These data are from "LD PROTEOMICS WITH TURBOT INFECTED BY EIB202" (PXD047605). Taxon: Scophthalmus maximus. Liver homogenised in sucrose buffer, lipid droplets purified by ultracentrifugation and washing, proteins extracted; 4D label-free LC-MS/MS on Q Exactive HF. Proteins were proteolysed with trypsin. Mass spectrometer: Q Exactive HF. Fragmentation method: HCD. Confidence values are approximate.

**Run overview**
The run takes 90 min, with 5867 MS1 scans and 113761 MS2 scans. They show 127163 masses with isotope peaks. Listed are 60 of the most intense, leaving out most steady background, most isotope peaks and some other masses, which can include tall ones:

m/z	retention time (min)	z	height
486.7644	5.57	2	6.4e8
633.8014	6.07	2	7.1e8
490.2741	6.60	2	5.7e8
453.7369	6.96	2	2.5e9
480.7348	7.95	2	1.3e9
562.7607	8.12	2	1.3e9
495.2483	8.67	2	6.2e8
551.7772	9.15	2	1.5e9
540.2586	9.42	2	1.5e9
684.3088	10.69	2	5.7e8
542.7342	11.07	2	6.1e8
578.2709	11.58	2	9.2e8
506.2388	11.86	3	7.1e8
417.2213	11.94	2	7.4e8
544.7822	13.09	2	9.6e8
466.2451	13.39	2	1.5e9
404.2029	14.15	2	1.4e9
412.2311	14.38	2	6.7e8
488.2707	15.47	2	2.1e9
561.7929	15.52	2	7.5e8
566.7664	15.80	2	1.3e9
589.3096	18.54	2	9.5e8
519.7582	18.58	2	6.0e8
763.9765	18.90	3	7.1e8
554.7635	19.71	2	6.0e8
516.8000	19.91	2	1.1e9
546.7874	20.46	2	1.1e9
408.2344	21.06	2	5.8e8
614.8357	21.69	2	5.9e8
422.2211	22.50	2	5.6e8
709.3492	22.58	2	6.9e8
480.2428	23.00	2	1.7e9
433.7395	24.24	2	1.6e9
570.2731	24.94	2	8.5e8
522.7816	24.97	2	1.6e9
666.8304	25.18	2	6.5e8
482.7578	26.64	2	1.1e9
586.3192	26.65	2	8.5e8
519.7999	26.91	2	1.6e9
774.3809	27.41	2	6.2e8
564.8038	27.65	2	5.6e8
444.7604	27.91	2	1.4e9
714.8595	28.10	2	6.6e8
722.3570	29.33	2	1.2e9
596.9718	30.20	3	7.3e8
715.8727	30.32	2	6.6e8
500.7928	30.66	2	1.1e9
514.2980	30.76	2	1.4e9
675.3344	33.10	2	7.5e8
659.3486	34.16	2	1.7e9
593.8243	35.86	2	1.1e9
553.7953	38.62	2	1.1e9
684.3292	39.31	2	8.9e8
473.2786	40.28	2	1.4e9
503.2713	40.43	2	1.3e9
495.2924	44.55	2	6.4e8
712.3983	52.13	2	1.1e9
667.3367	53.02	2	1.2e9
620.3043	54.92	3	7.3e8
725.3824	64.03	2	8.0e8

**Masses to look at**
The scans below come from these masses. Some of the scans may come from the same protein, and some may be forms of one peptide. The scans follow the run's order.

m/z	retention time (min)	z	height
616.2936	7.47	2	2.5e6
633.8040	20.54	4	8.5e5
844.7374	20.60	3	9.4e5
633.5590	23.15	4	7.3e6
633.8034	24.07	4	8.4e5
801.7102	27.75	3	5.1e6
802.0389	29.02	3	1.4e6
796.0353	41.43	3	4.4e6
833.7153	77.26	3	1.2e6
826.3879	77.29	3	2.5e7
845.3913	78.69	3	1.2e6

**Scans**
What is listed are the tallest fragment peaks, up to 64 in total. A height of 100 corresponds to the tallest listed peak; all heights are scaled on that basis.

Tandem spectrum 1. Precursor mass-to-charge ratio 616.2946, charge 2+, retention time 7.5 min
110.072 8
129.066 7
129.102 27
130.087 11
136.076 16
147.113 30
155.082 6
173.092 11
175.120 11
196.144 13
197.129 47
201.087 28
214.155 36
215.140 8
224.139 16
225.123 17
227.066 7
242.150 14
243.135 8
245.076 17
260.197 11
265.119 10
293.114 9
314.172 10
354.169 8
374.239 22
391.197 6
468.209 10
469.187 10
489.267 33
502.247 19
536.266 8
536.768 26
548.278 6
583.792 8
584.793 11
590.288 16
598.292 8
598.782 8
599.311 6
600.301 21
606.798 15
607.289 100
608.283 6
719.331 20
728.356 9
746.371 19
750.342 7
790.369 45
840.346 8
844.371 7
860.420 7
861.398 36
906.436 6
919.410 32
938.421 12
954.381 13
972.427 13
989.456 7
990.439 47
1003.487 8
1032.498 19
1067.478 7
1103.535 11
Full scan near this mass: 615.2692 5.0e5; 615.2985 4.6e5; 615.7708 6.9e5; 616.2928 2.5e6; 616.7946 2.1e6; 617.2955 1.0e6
Peak annotations: 147.11 -> y1 +K, 260.20 -> y2 +L, 374.24 -> y3 +N, 489.27 -> y4 +N(+0.98), 746.37 -> y6 +EQ, 861.40 -> y7 +D, 990.44 -> y8 +E, 1103.54 -> y9 +L, 242.15 -> b2 +QL, 129.10 -> y1-H2O, 130.09 -> y1-NH3, 600.30 -> y5-NH3, 728.36 -> y6-H2O, 844.37 -> y7-NH3, 972.43 -> y8-H2O, 224.14 -> b2-H2O, 225.12 -> b2-NH3, 354.17 -> b3-NH3, 468.21 -> b4-H2O, 840.35 -> b7-H2O, 954.38 -> b8-H2O, 214.16 -> a2, 607.29 -> precursor-H2O²⁺, 215.14 -> internal LE-CO, 227.07 -> internal ED-H2O, 243.14 -> internal LE, 245.08 -> internal ED
Top candidate: QLEDEQN(+0.98)NLK
Estimated probability: 0.95
Alternatives: QLEDEQNN(+0.98)LK - 0.05

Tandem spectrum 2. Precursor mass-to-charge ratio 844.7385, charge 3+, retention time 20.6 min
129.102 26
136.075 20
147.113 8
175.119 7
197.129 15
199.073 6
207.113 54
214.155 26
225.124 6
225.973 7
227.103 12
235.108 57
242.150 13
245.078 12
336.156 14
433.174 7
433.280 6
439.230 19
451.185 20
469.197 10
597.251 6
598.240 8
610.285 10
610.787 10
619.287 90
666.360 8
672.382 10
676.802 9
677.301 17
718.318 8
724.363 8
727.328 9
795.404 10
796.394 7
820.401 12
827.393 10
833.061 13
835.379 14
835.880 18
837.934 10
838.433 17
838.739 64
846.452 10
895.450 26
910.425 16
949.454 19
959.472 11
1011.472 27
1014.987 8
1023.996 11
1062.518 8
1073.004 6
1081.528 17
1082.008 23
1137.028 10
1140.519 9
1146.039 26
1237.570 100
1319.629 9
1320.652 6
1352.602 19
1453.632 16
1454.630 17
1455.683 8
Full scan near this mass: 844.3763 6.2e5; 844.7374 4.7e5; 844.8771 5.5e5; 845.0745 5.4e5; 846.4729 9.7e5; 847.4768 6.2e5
Peak annotations: 147.11 -> y1 +K, 433.28 -> y4 +SAK, 820.40 -> y7 +EEE, 949.45 -> y8 +E, 1062.52 -> y9 +L, 1319.63 -> y11 +EQ, 724.36 -> y12²⁺ +K, 837.93 -> y14²⁺ +NL, 895.45 -> y15²⁺ +N(+0.98), 959.47 -> y16²⁺ +Q, 1024.00 -> y17²⁺ +E, 1081.53 -> y18²⁺ +D, 1146.04 -> y19²⁺ +E, 242.15 -> b2 +QL, 129.10 -> y1-H2O, 1014.99 -> y17-H2O²⁺, 1073.00 -> y18-NH3²⁺, 1137.03 -> y19-H2O²⁺, 225.12 -> b2-NH3, 469.20 -> b4-NH3, 597.25 -> b5-H2O, 598.24 -> b5-NH3, 1453.63 -> b12-NH3, 727.33 -> b12-NH3²⁺, 214.16 -> a2, 838.74 -> precursor-H2O³⁺, 838.43 -> y14²⁺ 13C, 1454.63 -> b12-NH3 13C
Top candidate: QLEDEQN(+0.98)NLKEQLEEEESAKK
Estimated probability: 0.80
Alternatives: QLEDEQNN(+0.98)LKEQLEEEESAKK - 0.20

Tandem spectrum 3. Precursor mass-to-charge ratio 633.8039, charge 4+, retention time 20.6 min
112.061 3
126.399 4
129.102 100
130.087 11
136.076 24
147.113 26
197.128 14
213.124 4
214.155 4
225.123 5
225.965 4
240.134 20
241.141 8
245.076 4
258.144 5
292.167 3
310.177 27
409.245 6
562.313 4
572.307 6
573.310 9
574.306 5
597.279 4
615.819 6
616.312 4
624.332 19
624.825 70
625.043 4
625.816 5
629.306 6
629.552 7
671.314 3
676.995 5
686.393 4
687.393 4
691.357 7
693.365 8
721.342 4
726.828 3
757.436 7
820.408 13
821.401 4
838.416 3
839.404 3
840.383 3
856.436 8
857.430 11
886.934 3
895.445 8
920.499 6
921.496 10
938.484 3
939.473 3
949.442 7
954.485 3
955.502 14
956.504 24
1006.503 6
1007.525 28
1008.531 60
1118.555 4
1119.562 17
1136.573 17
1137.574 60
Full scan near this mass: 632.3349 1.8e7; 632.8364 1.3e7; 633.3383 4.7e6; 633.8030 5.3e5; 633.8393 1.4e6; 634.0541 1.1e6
Peak annotations: 147.11 -> y1 +K, 562.31 -> y5, 691.36 -> y6 +E, 820.41 -> y7 +E, 949.44 -> y8 +E, 838.42 -> y14²⁺, 895.45 -> y15²⁺ +N, 721.34 -> y18³⁺ +DEQ, 129.10 -> y1-H2O, 130.09 -> y1-NH3, 886.93 -> y15-NH3²⁺, 225.12 -> b2-NH3, 726.83 -> b12-H2O²⁺, 214.16 -> a2, 629.31 -> precursor-H2O⁴⁺, 629.55 -> precursor-NH3⁴⁺
Top candidate: QLEDEQNN(+0.98)LKEQLEEEESAKK
Estimated probability: 0.60
Alternatives: QLEDEQN(+0.98)NLKEQLEEEESAKK - 0.15; QLEDEQNNLKEQ(+0.98)LEEEESAKK - 0.10

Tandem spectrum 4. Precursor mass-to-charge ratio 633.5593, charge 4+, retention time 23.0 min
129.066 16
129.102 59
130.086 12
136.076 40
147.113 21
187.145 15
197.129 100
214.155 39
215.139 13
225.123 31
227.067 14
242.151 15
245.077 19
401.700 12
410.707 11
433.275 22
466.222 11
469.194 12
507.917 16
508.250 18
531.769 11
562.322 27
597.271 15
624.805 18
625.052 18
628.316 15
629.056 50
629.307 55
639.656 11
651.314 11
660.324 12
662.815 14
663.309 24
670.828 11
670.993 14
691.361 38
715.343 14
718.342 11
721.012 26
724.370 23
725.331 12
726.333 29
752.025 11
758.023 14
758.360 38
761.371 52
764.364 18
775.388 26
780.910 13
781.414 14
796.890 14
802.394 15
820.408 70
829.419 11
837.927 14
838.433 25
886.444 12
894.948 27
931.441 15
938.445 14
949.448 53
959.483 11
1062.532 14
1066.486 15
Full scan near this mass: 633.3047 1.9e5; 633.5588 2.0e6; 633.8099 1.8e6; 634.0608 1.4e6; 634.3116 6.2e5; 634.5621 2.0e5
Peak annotations: 147.11 -> y1 +K, 433.28 -> y4 +SAK, 562.32 -> y5 +E, 691.36 -> y6 +E, 820.41 -> y7 +E, 410.71 -> y7²⁺, 949.45 -> y8 +E, 1062.53 -> y9 +L, 531.77 -> y9²⁺, 660.32 -> y11²⁺ +EQ, 724.37 -> y12²⁺ +K, 780.91 -> y13²⁺ +L, 837.93 -> y14²⁺ +N, 894.95 -> y15²⁺ +N, 639.66 -> y16³⁺ +Q, 721.01 -> y18³⁺ +DE, 242.15 -> b2 +QL, 129.10 -> y1-H2O, 130.09 -> y1-NH3, 802.39 -> y7-H2O, 401.70 -> y7-H2O²⁺, 931.44 -> y8-H2O, 466.22 -> y8-H2O²⁺, 651.31 -> y11-H2O²⁺, 829.42 -> y14-NH3²⁺, 886.44 -> y15-NH3²⁺, 225.12 -> b2-NH3, 469.19 -> b4-NH3, 1066.49 -> b9-H2O, 726.33 -> b12-H2O²⁺, 214.16 -> a2, 629.06 -> precursor-H2O⁴⁺, 629.31 -> precursor-NH3⁴⁺, 227.07 -> internal ED-H2O, 245.08 -> internal ED, 781.41 -> y13²⁺ 13C, 838.43 -> y14²⁺ 13C
Top candidate: QLEDEQNNLKEQLEEEESAKK
Estimated probability: 0.99

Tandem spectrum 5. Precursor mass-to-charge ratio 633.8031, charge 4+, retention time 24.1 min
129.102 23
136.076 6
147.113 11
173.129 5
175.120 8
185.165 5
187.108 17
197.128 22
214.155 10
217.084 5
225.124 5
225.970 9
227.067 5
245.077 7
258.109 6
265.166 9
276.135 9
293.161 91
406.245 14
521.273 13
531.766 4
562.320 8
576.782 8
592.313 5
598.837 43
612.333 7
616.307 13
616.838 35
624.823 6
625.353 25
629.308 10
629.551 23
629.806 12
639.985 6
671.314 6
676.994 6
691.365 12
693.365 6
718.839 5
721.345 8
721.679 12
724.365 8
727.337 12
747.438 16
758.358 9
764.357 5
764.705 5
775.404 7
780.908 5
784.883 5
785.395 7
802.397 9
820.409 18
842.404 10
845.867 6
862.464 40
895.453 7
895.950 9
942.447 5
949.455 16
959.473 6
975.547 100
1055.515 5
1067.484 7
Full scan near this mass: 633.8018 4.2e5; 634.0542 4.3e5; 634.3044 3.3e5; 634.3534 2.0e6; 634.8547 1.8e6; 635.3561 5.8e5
Relative to scan 4, this peptide measures about 0.98 Da heavier. Recurring here: that scan's y1, y5, y6, y7, y8, y9²⁺, y12²⁺ and y13²⁺. Shifted by that mass, divided by the ion's charge: scan 4's y15²⁺ to 895.45, y16³⁺ to 639.99, y18³⁺ to 721.35.
Peak annotations: 147.11 -> y1 +K, 562.32 -> y5, 691.37 -> y6 +E, 820.41 -> y7 +E, 949.46 -> y8 +E, 531.77 -> y9²⁺ +L, 724.37 -> y12²⁺ +KEQ, 780.91 -> y13²⁺ +L, 895.45 -> y15²⁺ +N(+0.98)N, 959.47 -> y16²⁺ +Q, 639.99 -> y16³⁺, 721.35 -> y18³⁺ +DE, 764.36 -> y19³⁺ +E, 129.10 -> y1-H2O, 802.40 -> y7-H2O, 225.12 -> b2-NH3, 1067.48 -> b9-H2O, 727.34 -> b12-NH3²⁺, 214.16 -> a2, 629.31 -> precursor-H2O⁴⁺, 629.55 -> precursor-NH3⁴⁺, 629.81 -> precursor-NH3⁴⁺ 13C, 721.68 -> y18³⁺ 13C, 895.95 -> y15²⁺ 13C
Top candidate: QLEDEQN(+0.98)NLKEQLEEEESAKK
Estimated probability: 0.55
Alternatives: QLEDEQNN(+0.98)LKEQLEEEESAKK - 0.40

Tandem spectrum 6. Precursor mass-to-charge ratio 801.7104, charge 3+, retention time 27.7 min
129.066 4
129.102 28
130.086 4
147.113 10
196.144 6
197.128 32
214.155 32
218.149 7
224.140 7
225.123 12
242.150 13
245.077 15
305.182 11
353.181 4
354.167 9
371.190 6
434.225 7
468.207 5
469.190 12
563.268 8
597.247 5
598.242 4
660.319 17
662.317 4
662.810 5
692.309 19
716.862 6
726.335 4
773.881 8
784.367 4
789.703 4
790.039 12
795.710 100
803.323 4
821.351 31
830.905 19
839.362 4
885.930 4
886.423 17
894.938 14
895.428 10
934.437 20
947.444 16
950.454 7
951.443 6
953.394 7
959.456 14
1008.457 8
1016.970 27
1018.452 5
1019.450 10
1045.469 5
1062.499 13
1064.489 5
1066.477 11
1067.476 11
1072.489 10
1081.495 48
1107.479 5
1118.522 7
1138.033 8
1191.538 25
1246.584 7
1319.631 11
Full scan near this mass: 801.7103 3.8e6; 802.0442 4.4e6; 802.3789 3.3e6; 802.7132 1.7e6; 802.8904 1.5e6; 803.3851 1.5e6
Compared with scan 4, the neutral mass is about 128.10 Da lighter. Recurring here: scan 4's b2 and y1. Shifted by that mass: that scan's y4 to 305.18 (y3 here), y5 to 434.23 (y4 here), y6 to 563.27 (y5 here), y7 to 692.31 (y6 here), y8 to 821.35 (y7 here).
Peak annotations: 147.11 -> y1 +K, 218.15 -> y2 +A, 305.18 -> y3 +S, 434.23 -> y4 +E, 563.27 -> y5 +E, 692.31 -> y6 +E, 821.35 -> y7 +E, 934.44 -> y8 +L, 1062.50 -> y9 +Q, 1191.54 -> y10 +E, 1319.63 -> y11 +K, 660.32 -> y11²⁺, 716.86 -> y12²⁺ +L, 773.88 -> y13²⁺ +N, 830.91 -> y14²⁺ +N, 894.94 -> y15²⁺ +Q, 959.46 -> y16²⁺ +E, 1016.97 -> y17²⁺ +D, 1081.50 -> y18²⁺ +E, 1138.03 -> y19²⁺ +L, 242.15 -> b2 +QL, 371.19 -> b3 +E, 129.10 -> y1-H2O, 130.09 -> y1-NH3, 1045.47 -> y9-NH3, 885.93 -> y15-H2O²⁺, 886.42 -> y15-NH3²⁺, 950.45 -> y16-H2O²⁺, 1008.46 -> y17-NH3²⁺, 1072.49 -> y18-H2O²⁺, 224.14 -> b2-H2O, 225.12 -> b2-NH3, 353.18 -> b3-H2O, 354.17 -> b3-NH3, 468.21 -> b4-H2O, 469.19 -> b4-NH3, 597.25 -> b5-H2O, 598.24 -> b5-NH3, 953.39 -> b8-H2O, 1066.48 -> b9-H2O, 662.32 -> b11-H2O²⁺, 662.81 -> b11-NH3²⁺, 726.34 -> b12-H2O²⁺, 214.16 -> a2, 795.71 -> precursor-H2O³⁺, 245.08 -> internal ED, 1067.48 -> b9-H2O 13C
Top candidate: QLEDEQNNLKEQLEEEESAK
Estimated probability: 0.99

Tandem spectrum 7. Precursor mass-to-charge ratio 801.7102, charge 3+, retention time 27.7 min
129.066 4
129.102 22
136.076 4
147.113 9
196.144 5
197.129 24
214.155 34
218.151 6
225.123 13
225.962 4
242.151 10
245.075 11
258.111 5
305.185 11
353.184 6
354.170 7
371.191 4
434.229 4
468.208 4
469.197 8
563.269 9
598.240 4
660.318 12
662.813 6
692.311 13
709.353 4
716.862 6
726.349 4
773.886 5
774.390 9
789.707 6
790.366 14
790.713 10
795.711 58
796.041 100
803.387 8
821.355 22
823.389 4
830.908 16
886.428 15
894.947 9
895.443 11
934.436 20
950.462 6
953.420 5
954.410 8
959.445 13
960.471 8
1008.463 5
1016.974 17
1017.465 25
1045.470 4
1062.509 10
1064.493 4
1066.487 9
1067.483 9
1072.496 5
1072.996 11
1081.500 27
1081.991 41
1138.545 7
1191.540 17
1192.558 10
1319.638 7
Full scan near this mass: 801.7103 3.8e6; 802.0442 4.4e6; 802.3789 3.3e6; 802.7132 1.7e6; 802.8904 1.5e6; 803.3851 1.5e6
The same precursor as scan 6 and at about the same time. Recurring here: scan 6's y11²⁺, y12²⁺, y13²⁺, y14²⁺, y15²⁺, y16²⁺, y17²⁺ and y18²⁺.
Peak annotations: 147.11 -> y1 +K, 218.15 -> y2 +A, 305.19 -> y3 +S, 434.23 -> y4 +E, 563.27 -> y5 +E, 692.31 -> y6 +E, 821.36 -> y7 +E, 934.44 -> y8 +L, 1062.51 -> y9 +Q, 1191.54 -> y10 +E, 1319.64 -> y11 +K, 660.32 -> y11²⁺, 716.86 -> y12²⁺ +L, 773.89 -> y13²⁺ +N, 830.91 -> y14²⁺ +N, 894.95 -> y15²⁺ +Q, 959.45 -> y16²⁺ +E, 1016.97 -> y17²⁺ +D, 1081.50 -> y18²⁺ +E, 242.15 -> b2 +QL, 371.19 -> b3 +E, 129.10 -> y1-H2O, 1045.47 -> y9-NH3, 886.43 -> y15-NH3²⁺, 950.46 -> y16-H2O²⁺, 1008.46 -> y17-NH3²⁺, 1072.50 -> y18-H2O²⁺, 1073.00 -> y18-NH3²⁺, 225.12 -> b2-NH3, 353.18 -> b3-H2O, 354.17 -> b3-NH3, 468.21 -> b4-H2O, 469.20 -> b4-NH3, 598.24 -> b5-NH3, 1066.49 -> b9-H2O, 1067.48 -> b9-NH3, 662.81 -> b11-NH3²⁺, 726.35 -> b12-H2O²⁺, 214.16 -> a2, 795.71 -> precursor-H2O³⁺, 796.04 -> precursor-NH3³⁺, 245.08 -> internal ED, 258.11 -> internal EQ, 774.39 -> y13²⁺ 13C, 895.44 -> y15²⁺ 13C
Top candidate: QLEDEQNNLKEQLEEEESAK
Estimated probability: 0.99

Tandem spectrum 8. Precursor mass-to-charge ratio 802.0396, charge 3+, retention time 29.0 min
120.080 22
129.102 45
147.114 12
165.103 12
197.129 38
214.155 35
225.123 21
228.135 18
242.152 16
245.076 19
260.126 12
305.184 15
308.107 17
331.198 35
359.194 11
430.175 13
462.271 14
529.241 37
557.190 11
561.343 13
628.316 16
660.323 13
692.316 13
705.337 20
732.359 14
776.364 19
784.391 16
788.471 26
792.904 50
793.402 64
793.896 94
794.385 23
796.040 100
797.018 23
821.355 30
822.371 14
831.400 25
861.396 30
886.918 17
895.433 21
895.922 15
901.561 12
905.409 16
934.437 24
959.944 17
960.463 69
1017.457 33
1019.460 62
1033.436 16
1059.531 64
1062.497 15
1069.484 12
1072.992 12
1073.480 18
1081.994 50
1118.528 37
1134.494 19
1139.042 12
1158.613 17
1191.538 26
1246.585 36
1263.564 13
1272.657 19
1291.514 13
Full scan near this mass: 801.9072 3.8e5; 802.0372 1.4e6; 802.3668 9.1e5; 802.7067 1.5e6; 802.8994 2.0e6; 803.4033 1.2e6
Relative to scan 6, this peptide measures about 0.99 Da heavier. Shared peaks include scan 6's y1, y3, y6, y7, y8, y9, y10 and y11²⁺. Moved by the same mass, divided by the ion's charge: that scan's y14²⁺ to 831.40, y15²⁺ to 895.43, y16²⁺ to 959.94, y17²⁺ to 1017.46, y18²⁺ to 1081.99.
Peak annotations: 147.11 -> y1 +K, 305.18 -> y3 +SA, 692.32 -> y6 +EEE, 821.36 -> y7 +E, 934.44 -> y8 +L, 1062.50 -> y9 +Q, 1191.54 -> y10 +E, 660.32 -> y11²⁺ +K, 831.40 -> y14²⁺ +NN(+0.98)L, 895.43 -> y15²⁺ +Q, 959.94 -> y16²⁺ +E, 1017.46 -> y17²⁺ +D, 1081.99 -> y18²⁺ +E, 242.15 -> b2 +QL, 129.10 -> y1-H2O, 886.92 -> y15-NH3²⁺, 1072.99 -> y18-H2O²⁺, 1073.48 -> y18-NH3²⁺, 225.12 -> b2-NH3, 214.16 -> a2, 796.04 -> precursor-H2O³⁺
Top candidate: QLEDEQNN(+0.98)LKEQLEEEESAK
Estimated probability: 0.55
Alternatives: QLEDEQN(+0.98)NLKEQLEEEESAK - 0.45

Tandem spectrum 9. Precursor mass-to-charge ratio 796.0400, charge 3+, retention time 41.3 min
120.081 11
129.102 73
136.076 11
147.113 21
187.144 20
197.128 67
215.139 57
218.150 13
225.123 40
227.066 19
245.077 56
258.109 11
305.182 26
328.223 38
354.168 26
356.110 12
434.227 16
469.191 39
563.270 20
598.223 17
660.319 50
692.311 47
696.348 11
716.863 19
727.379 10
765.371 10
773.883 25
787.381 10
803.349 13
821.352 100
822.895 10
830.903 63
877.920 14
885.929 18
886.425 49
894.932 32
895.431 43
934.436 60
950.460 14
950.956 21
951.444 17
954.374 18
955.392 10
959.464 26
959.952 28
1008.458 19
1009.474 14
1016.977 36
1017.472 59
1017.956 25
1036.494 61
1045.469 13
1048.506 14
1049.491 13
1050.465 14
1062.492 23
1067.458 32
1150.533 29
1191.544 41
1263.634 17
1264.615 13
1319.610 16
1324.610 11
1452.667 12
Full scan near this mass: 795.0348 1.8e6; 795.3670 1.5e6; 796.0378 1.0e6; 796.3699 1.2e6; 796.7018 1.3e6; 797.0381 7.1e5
Against scan 7, this peptide measures about 17.01 Da lighter. Shared peaks include that scan's y11, y11²⁺, y12²⁺, y13²⁺, y14²⁺, y15²⁺, y16²⁺ and y17²⁺.
Peak annotations: 147.11 -> y1 +K, 218.15 -> y2 +A, 305.18 -> y3 +S, 434.23 -> y4 +E, 563.27 -> y5 +E, 692.31 -> y6 +E, 821.35 -> y7 +E, 934.44 -> y8 +L, 1062.49 -> y9 +Q, 1191.54 -> y10 +E, 1319.61 -> y11 +K, 660.32 -> y11²⁺, 716.86 -> y12²⁺ +L, 773.88 -> y13²⁺ +N, 830.90 -> y14²⁺ +N, 894.93 -> y15²⁺ +Q, 959.46 -> y16²⁺ +E, 1016.98 -> y17²⁺ +D, 225.12 -> b2 +(-17.03)-QL, 354.17 -> b3 +E, 469.19 -> b4 +D, 954.37 -> b8, 1067.46 -> b9 +L, 1324.61 -> b11 +KE, 1452.67 -> b12 +Q, 129.10 -> y1-H2O, 803.35 -> y7-H2O, 1045.47 -> y9-NH3, 765.37 -> y13-NH3²⁺, 885.93 -> y15-H2O²⁺, 886.43 -> y15-NH3²⁺, 950.46 -> y16-H2O²⁺, 950.96 -> y16-NH3²⁺, 1008.46 -> y17-NH3²⁺, 197.13 -> a2, 227.07 -> internal ED-H2O, 245.08 -> internal ED, 258.11 -> internal EQ, 895.43 -> y15²⁺ 13C, 1017.47 -> y17²⁺ 13C
Top candidate: (-17.03)-QLEDEQNNLKEQLEEEESAK
Estimated probability: 0.90

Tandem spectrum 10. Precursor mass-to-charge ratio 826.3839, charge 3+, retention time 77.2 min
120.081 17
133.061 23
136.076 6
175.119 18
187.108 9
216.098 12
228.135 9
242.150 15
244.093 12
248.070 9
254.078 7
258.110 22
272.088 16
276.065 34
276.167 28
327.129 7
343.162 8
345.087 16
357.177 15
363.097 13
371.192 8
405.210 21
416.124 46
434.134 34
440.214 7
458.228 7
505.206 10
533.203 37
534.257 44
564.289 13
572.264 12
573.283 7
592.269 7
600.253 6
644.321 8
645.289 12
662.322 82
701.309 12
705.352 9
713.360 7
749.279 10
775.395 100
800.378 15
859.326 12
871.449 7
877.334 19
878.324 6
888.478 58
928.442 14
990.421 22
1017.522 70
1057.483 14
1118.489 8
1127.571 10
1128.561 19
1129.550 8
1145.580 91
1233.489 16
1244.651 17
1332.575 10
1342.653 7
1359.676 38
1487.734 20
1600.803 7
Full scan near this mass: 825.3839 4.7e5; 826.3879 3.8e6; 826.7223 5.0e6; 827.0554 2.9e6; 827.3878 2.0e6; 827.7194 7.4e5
Peak annotations: 175.12 -> y1 +R, 276.17 -> y2 +T, 405.21 -> y3 +E, 534.26 -> y4 +E, 775.40 -> y6 +LQ, 888.48 -> y7 +L, 1017.52 -> y8 +E, 1145.58 -> y9 +Q, 1244.65 -> y10 +V, 1359.68 -> y11 +D, 1487.73 -> y12 +Q, 276.07 -> b2 +DC(+57.02), 363.10 -> b3 +S, 434.13 -> b4 +A, 533.20 -> b5 +V, 749.28 -> b7 +ES, 877.33 -> b8 +Q, 990.42 -> b9 +L, 1118.49 -> b10 +Q, 1332.58 -> b12 +DV, 645.29 -> y5-NH3, 871.45 -> y7-NH3, 1127.57 -> y9-H2O, 1128.56 -> y9-NH3, 564.29 -> y9-H2O²⁺, 1342.65 -> y11-NH3, 345.09 -> b3-H2O, 416.12 -> b4-H2O, 859.33 -> b8-H2O, 248.07 -> a2, 505.21 -> a5, 216.10 -> internal SQ, 228.14 -> internal VQ, 242.15 -> internal QL, 244.09 -> internal QD, 258.11 -> internal QE, 343.16 -> internal QDV, 357.18 -> internal LQD, 371.19 -> internal QEL, 458.23 -> internal ESQL
Top candidate: DC(+57.02)SAVESQLQDVQELLQEETR
Estimated probability: 0.99

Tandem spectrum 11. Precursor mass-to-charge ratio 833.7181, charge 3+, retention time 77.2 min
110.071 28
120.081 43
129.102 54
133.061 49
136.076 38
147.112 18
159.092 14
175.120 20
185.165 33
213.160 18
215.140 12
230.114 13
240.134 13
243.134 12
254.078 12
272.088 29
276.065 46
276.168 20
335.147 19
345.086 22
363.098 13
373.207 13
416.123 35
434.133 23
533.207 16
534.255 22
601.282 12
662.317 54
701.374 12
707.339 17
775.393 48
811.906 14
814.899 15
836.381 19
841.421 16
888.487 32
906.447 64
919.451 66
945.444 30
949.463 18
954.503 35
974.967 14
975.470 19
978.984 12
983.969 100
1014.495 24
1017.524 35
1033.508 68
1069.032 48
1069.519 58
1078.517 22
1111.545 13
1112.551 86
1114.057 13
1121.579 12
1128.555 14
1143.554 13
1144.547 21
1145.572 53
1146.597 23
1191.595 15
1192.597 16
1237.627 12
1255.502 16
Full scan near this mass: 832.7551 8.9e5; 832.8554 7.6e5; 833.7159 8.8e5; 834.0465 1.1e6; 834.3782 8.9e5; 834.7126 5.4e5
Relative to scan 10, the neutral mass is about 22.00 Da heavier. Shared peaks include scan 10's b5, y1, y2, y4, y6, y7, y8 and y9.
Peak annotations: 175.12 -> y1 +R, 276.17 -> y2 +T, 534.26 -> y4 +EE, 662.32 -> y5 +Q, 775.39 -> y6 +L, 888.49 -> y7 +L, 1017.52 -> y8 +E, 1145.57 -> y9 +Q, 811.91 -> y13²⁺, 919.45 -> y15²⁺ +SQ, 983.97 -> y16²⁺ +E, 1033.51 -> y17²⁺ +V, 1069.03 -> y18²⁺ +A, 1112.55 -> y19²⁺ +S, 276.07 -> b2 +DC(+57.02), 363.10 -> b3 +S, 434.13 -> b4 +A, 533.21 -> b5 +V, 1255.50 -> b11, 1128.56 -> y9-NH3, 974.97 -> y16-H2O²⁺, 975.47 -> y16-NH3²⁺, 345.09 -> b3-H2O, 416.12 -> b4-H2O, 215.14 -> internal EL-CO, 243.13 -> internal EL
Top candidate: DC(+57.02)SAVESQLQDVQELLQEETR and a sodium ion in place of a proton (+21.982 Da), position not fixed by the fragments
Estimated probability: 0.90

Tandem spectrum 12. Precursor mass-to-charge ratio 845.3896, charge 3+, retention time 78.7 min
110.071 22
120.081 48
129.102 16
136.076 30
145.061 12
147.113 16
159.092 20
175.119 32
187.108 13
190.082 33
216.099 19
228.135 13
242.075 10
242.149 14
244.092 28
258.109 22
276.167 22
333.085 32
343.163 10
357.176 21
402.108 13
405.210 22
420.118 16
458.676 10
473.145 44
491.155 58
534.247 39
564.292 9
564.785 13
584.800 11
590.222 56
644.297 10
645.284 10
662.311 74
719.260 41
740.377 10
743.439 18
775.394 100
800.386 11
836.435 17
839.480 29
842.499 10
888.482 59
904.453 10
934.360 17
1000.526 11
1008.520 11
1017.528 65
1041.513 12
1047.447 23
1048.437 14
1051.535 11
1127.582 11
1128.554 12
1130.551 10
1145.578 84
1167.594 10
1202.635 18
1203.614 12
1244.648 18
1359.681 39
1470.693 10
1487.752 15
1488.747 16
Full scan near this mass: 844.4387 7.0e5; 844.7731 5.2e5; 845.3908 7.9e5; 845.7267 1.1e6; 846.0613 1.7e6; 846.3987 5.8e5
Relative to scan 10, the neutral mass is about 57.02 Da heavier. Recurring here: scan 10's y4, y6, y7, y8, y9, y10, y11 and y12. Moved by the same mass: scan 10's b2 to 333.09, b3 to 420.12, b4 to 491.16, b5 to 590.22, b8 to 934.36.
Peak annotations: 175.12 -> y1 +R, 276.17 -> y2 +T, 405.21 -> y3 +E, 534.25 -> y4 +E, 662.31 -> y5 +Q, 775.39 -> y6 +L, 888.48 -> y7 +L, 1017.53 -> y8 +E, 1145.58 -> y9 +Q, 1244.65 -> y10 +V, 1359.68 -> y11 +D, 1487.75 -> y12 +Q, 333.09 -> b2 +(+57.02)-DC(+57.02), 420.12 -> b3 +S, 491.16 -> b4 +A, 590.22 -> b5 +V, 719.26 -> b6 +E, 934.36 -> b8 +SQ, 1047.45 -> b9 +L, 644.30 -> y5-H2O, 645.28 -> y5-NH3, 1127.58 -> y9-H2O, 1128.55 -> y9-NH3, 564.29 -> y9-H2O²⁺, 564.79 -> y9-NH3²⁺, 1470.69 -> y12-NH3, 402.11 -> b3-H2O, 473.15 -> b4-H2O, 145.06 -> a1, 216.10 -> internal SQ, 228.14 -> internal VQ, 242.15 -> internal QL, 244.09 -> internal QD, 258.11 -> internal QE, 343.16 -> internal QDV, 357.18 -> internal LQD, 1488.75 -> y12 13C
Top candidate: (+57.02)-DC(+57.02)SAVESQLQDVQELLQEETR
Estimated probability: 0.85

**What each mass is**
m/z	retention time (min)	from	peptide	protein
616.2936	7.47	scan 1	QLEDEQN(+0.98)NLK (site uncertain)	Myosin-9 (A0A8D2ZMV8)
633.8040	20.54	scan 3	QLEDEQNN(+0.98)LKEQLEEEESAKK (site uncertain)	Myosin-9 (A0A8D2ZMV8)
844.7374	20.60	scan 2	QLEDEQN(+0.98)NLKEQLEEEESAKK (site uncertain)	Myosin-9 (A0A8D2ZMV8)
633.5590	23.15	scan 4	QLEDEQNNLKEQLEEEESAKK	Myosin-9 (A0A8D2ZMV8)
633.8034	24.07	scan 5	QLEDEQN(+0.98)NLKEQLEEEESAKK (site uncertain)	Myosin-9 (A0A8D2ZMV8)
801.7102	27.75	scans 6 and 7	QLEDEQNNLKEQLEEEESAK	Myosin-9 (A0A8D2ZMV8)
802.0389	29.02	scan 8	QLEDEQNN(+0.98)LKEQLEEEESAK (site uncertain)	Myosin-9 (A0A8D2ZMV8)
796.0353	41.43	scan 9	(-17.03)-QLEDEQNNLKEQLEEEESAK	Myosin-9 (A0A8D2ZMV8)
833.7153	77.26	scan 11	DC(+57.02)SAVESQLQDVQELLQEETR, carrying a sodium ion in place of a proton (+21.982 Da) at an undetermined site	Myosin-9 (A0A8D2ZMV8)
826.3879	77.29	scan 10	DC(+57.02)SAVESQLQDVQELLQEETR	Myosin-9 (A0A8D2ZMV8)
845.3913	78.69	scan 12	(+57.02)-DC(+57.02)SAVESQLQDVQELLQEETR	Myosin-9 (A0A8D2ZMV8)

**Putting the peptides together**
- Scans 1, 2, 3, 4, 5, 6, 7, 8, 9, 10, 11 and 12: 4 peptides of Myosin-9 (LOC118288546, A0A8D2ZMV8). These scans cover residues 1305-1325 and 1336-1356 of its 1959 residues.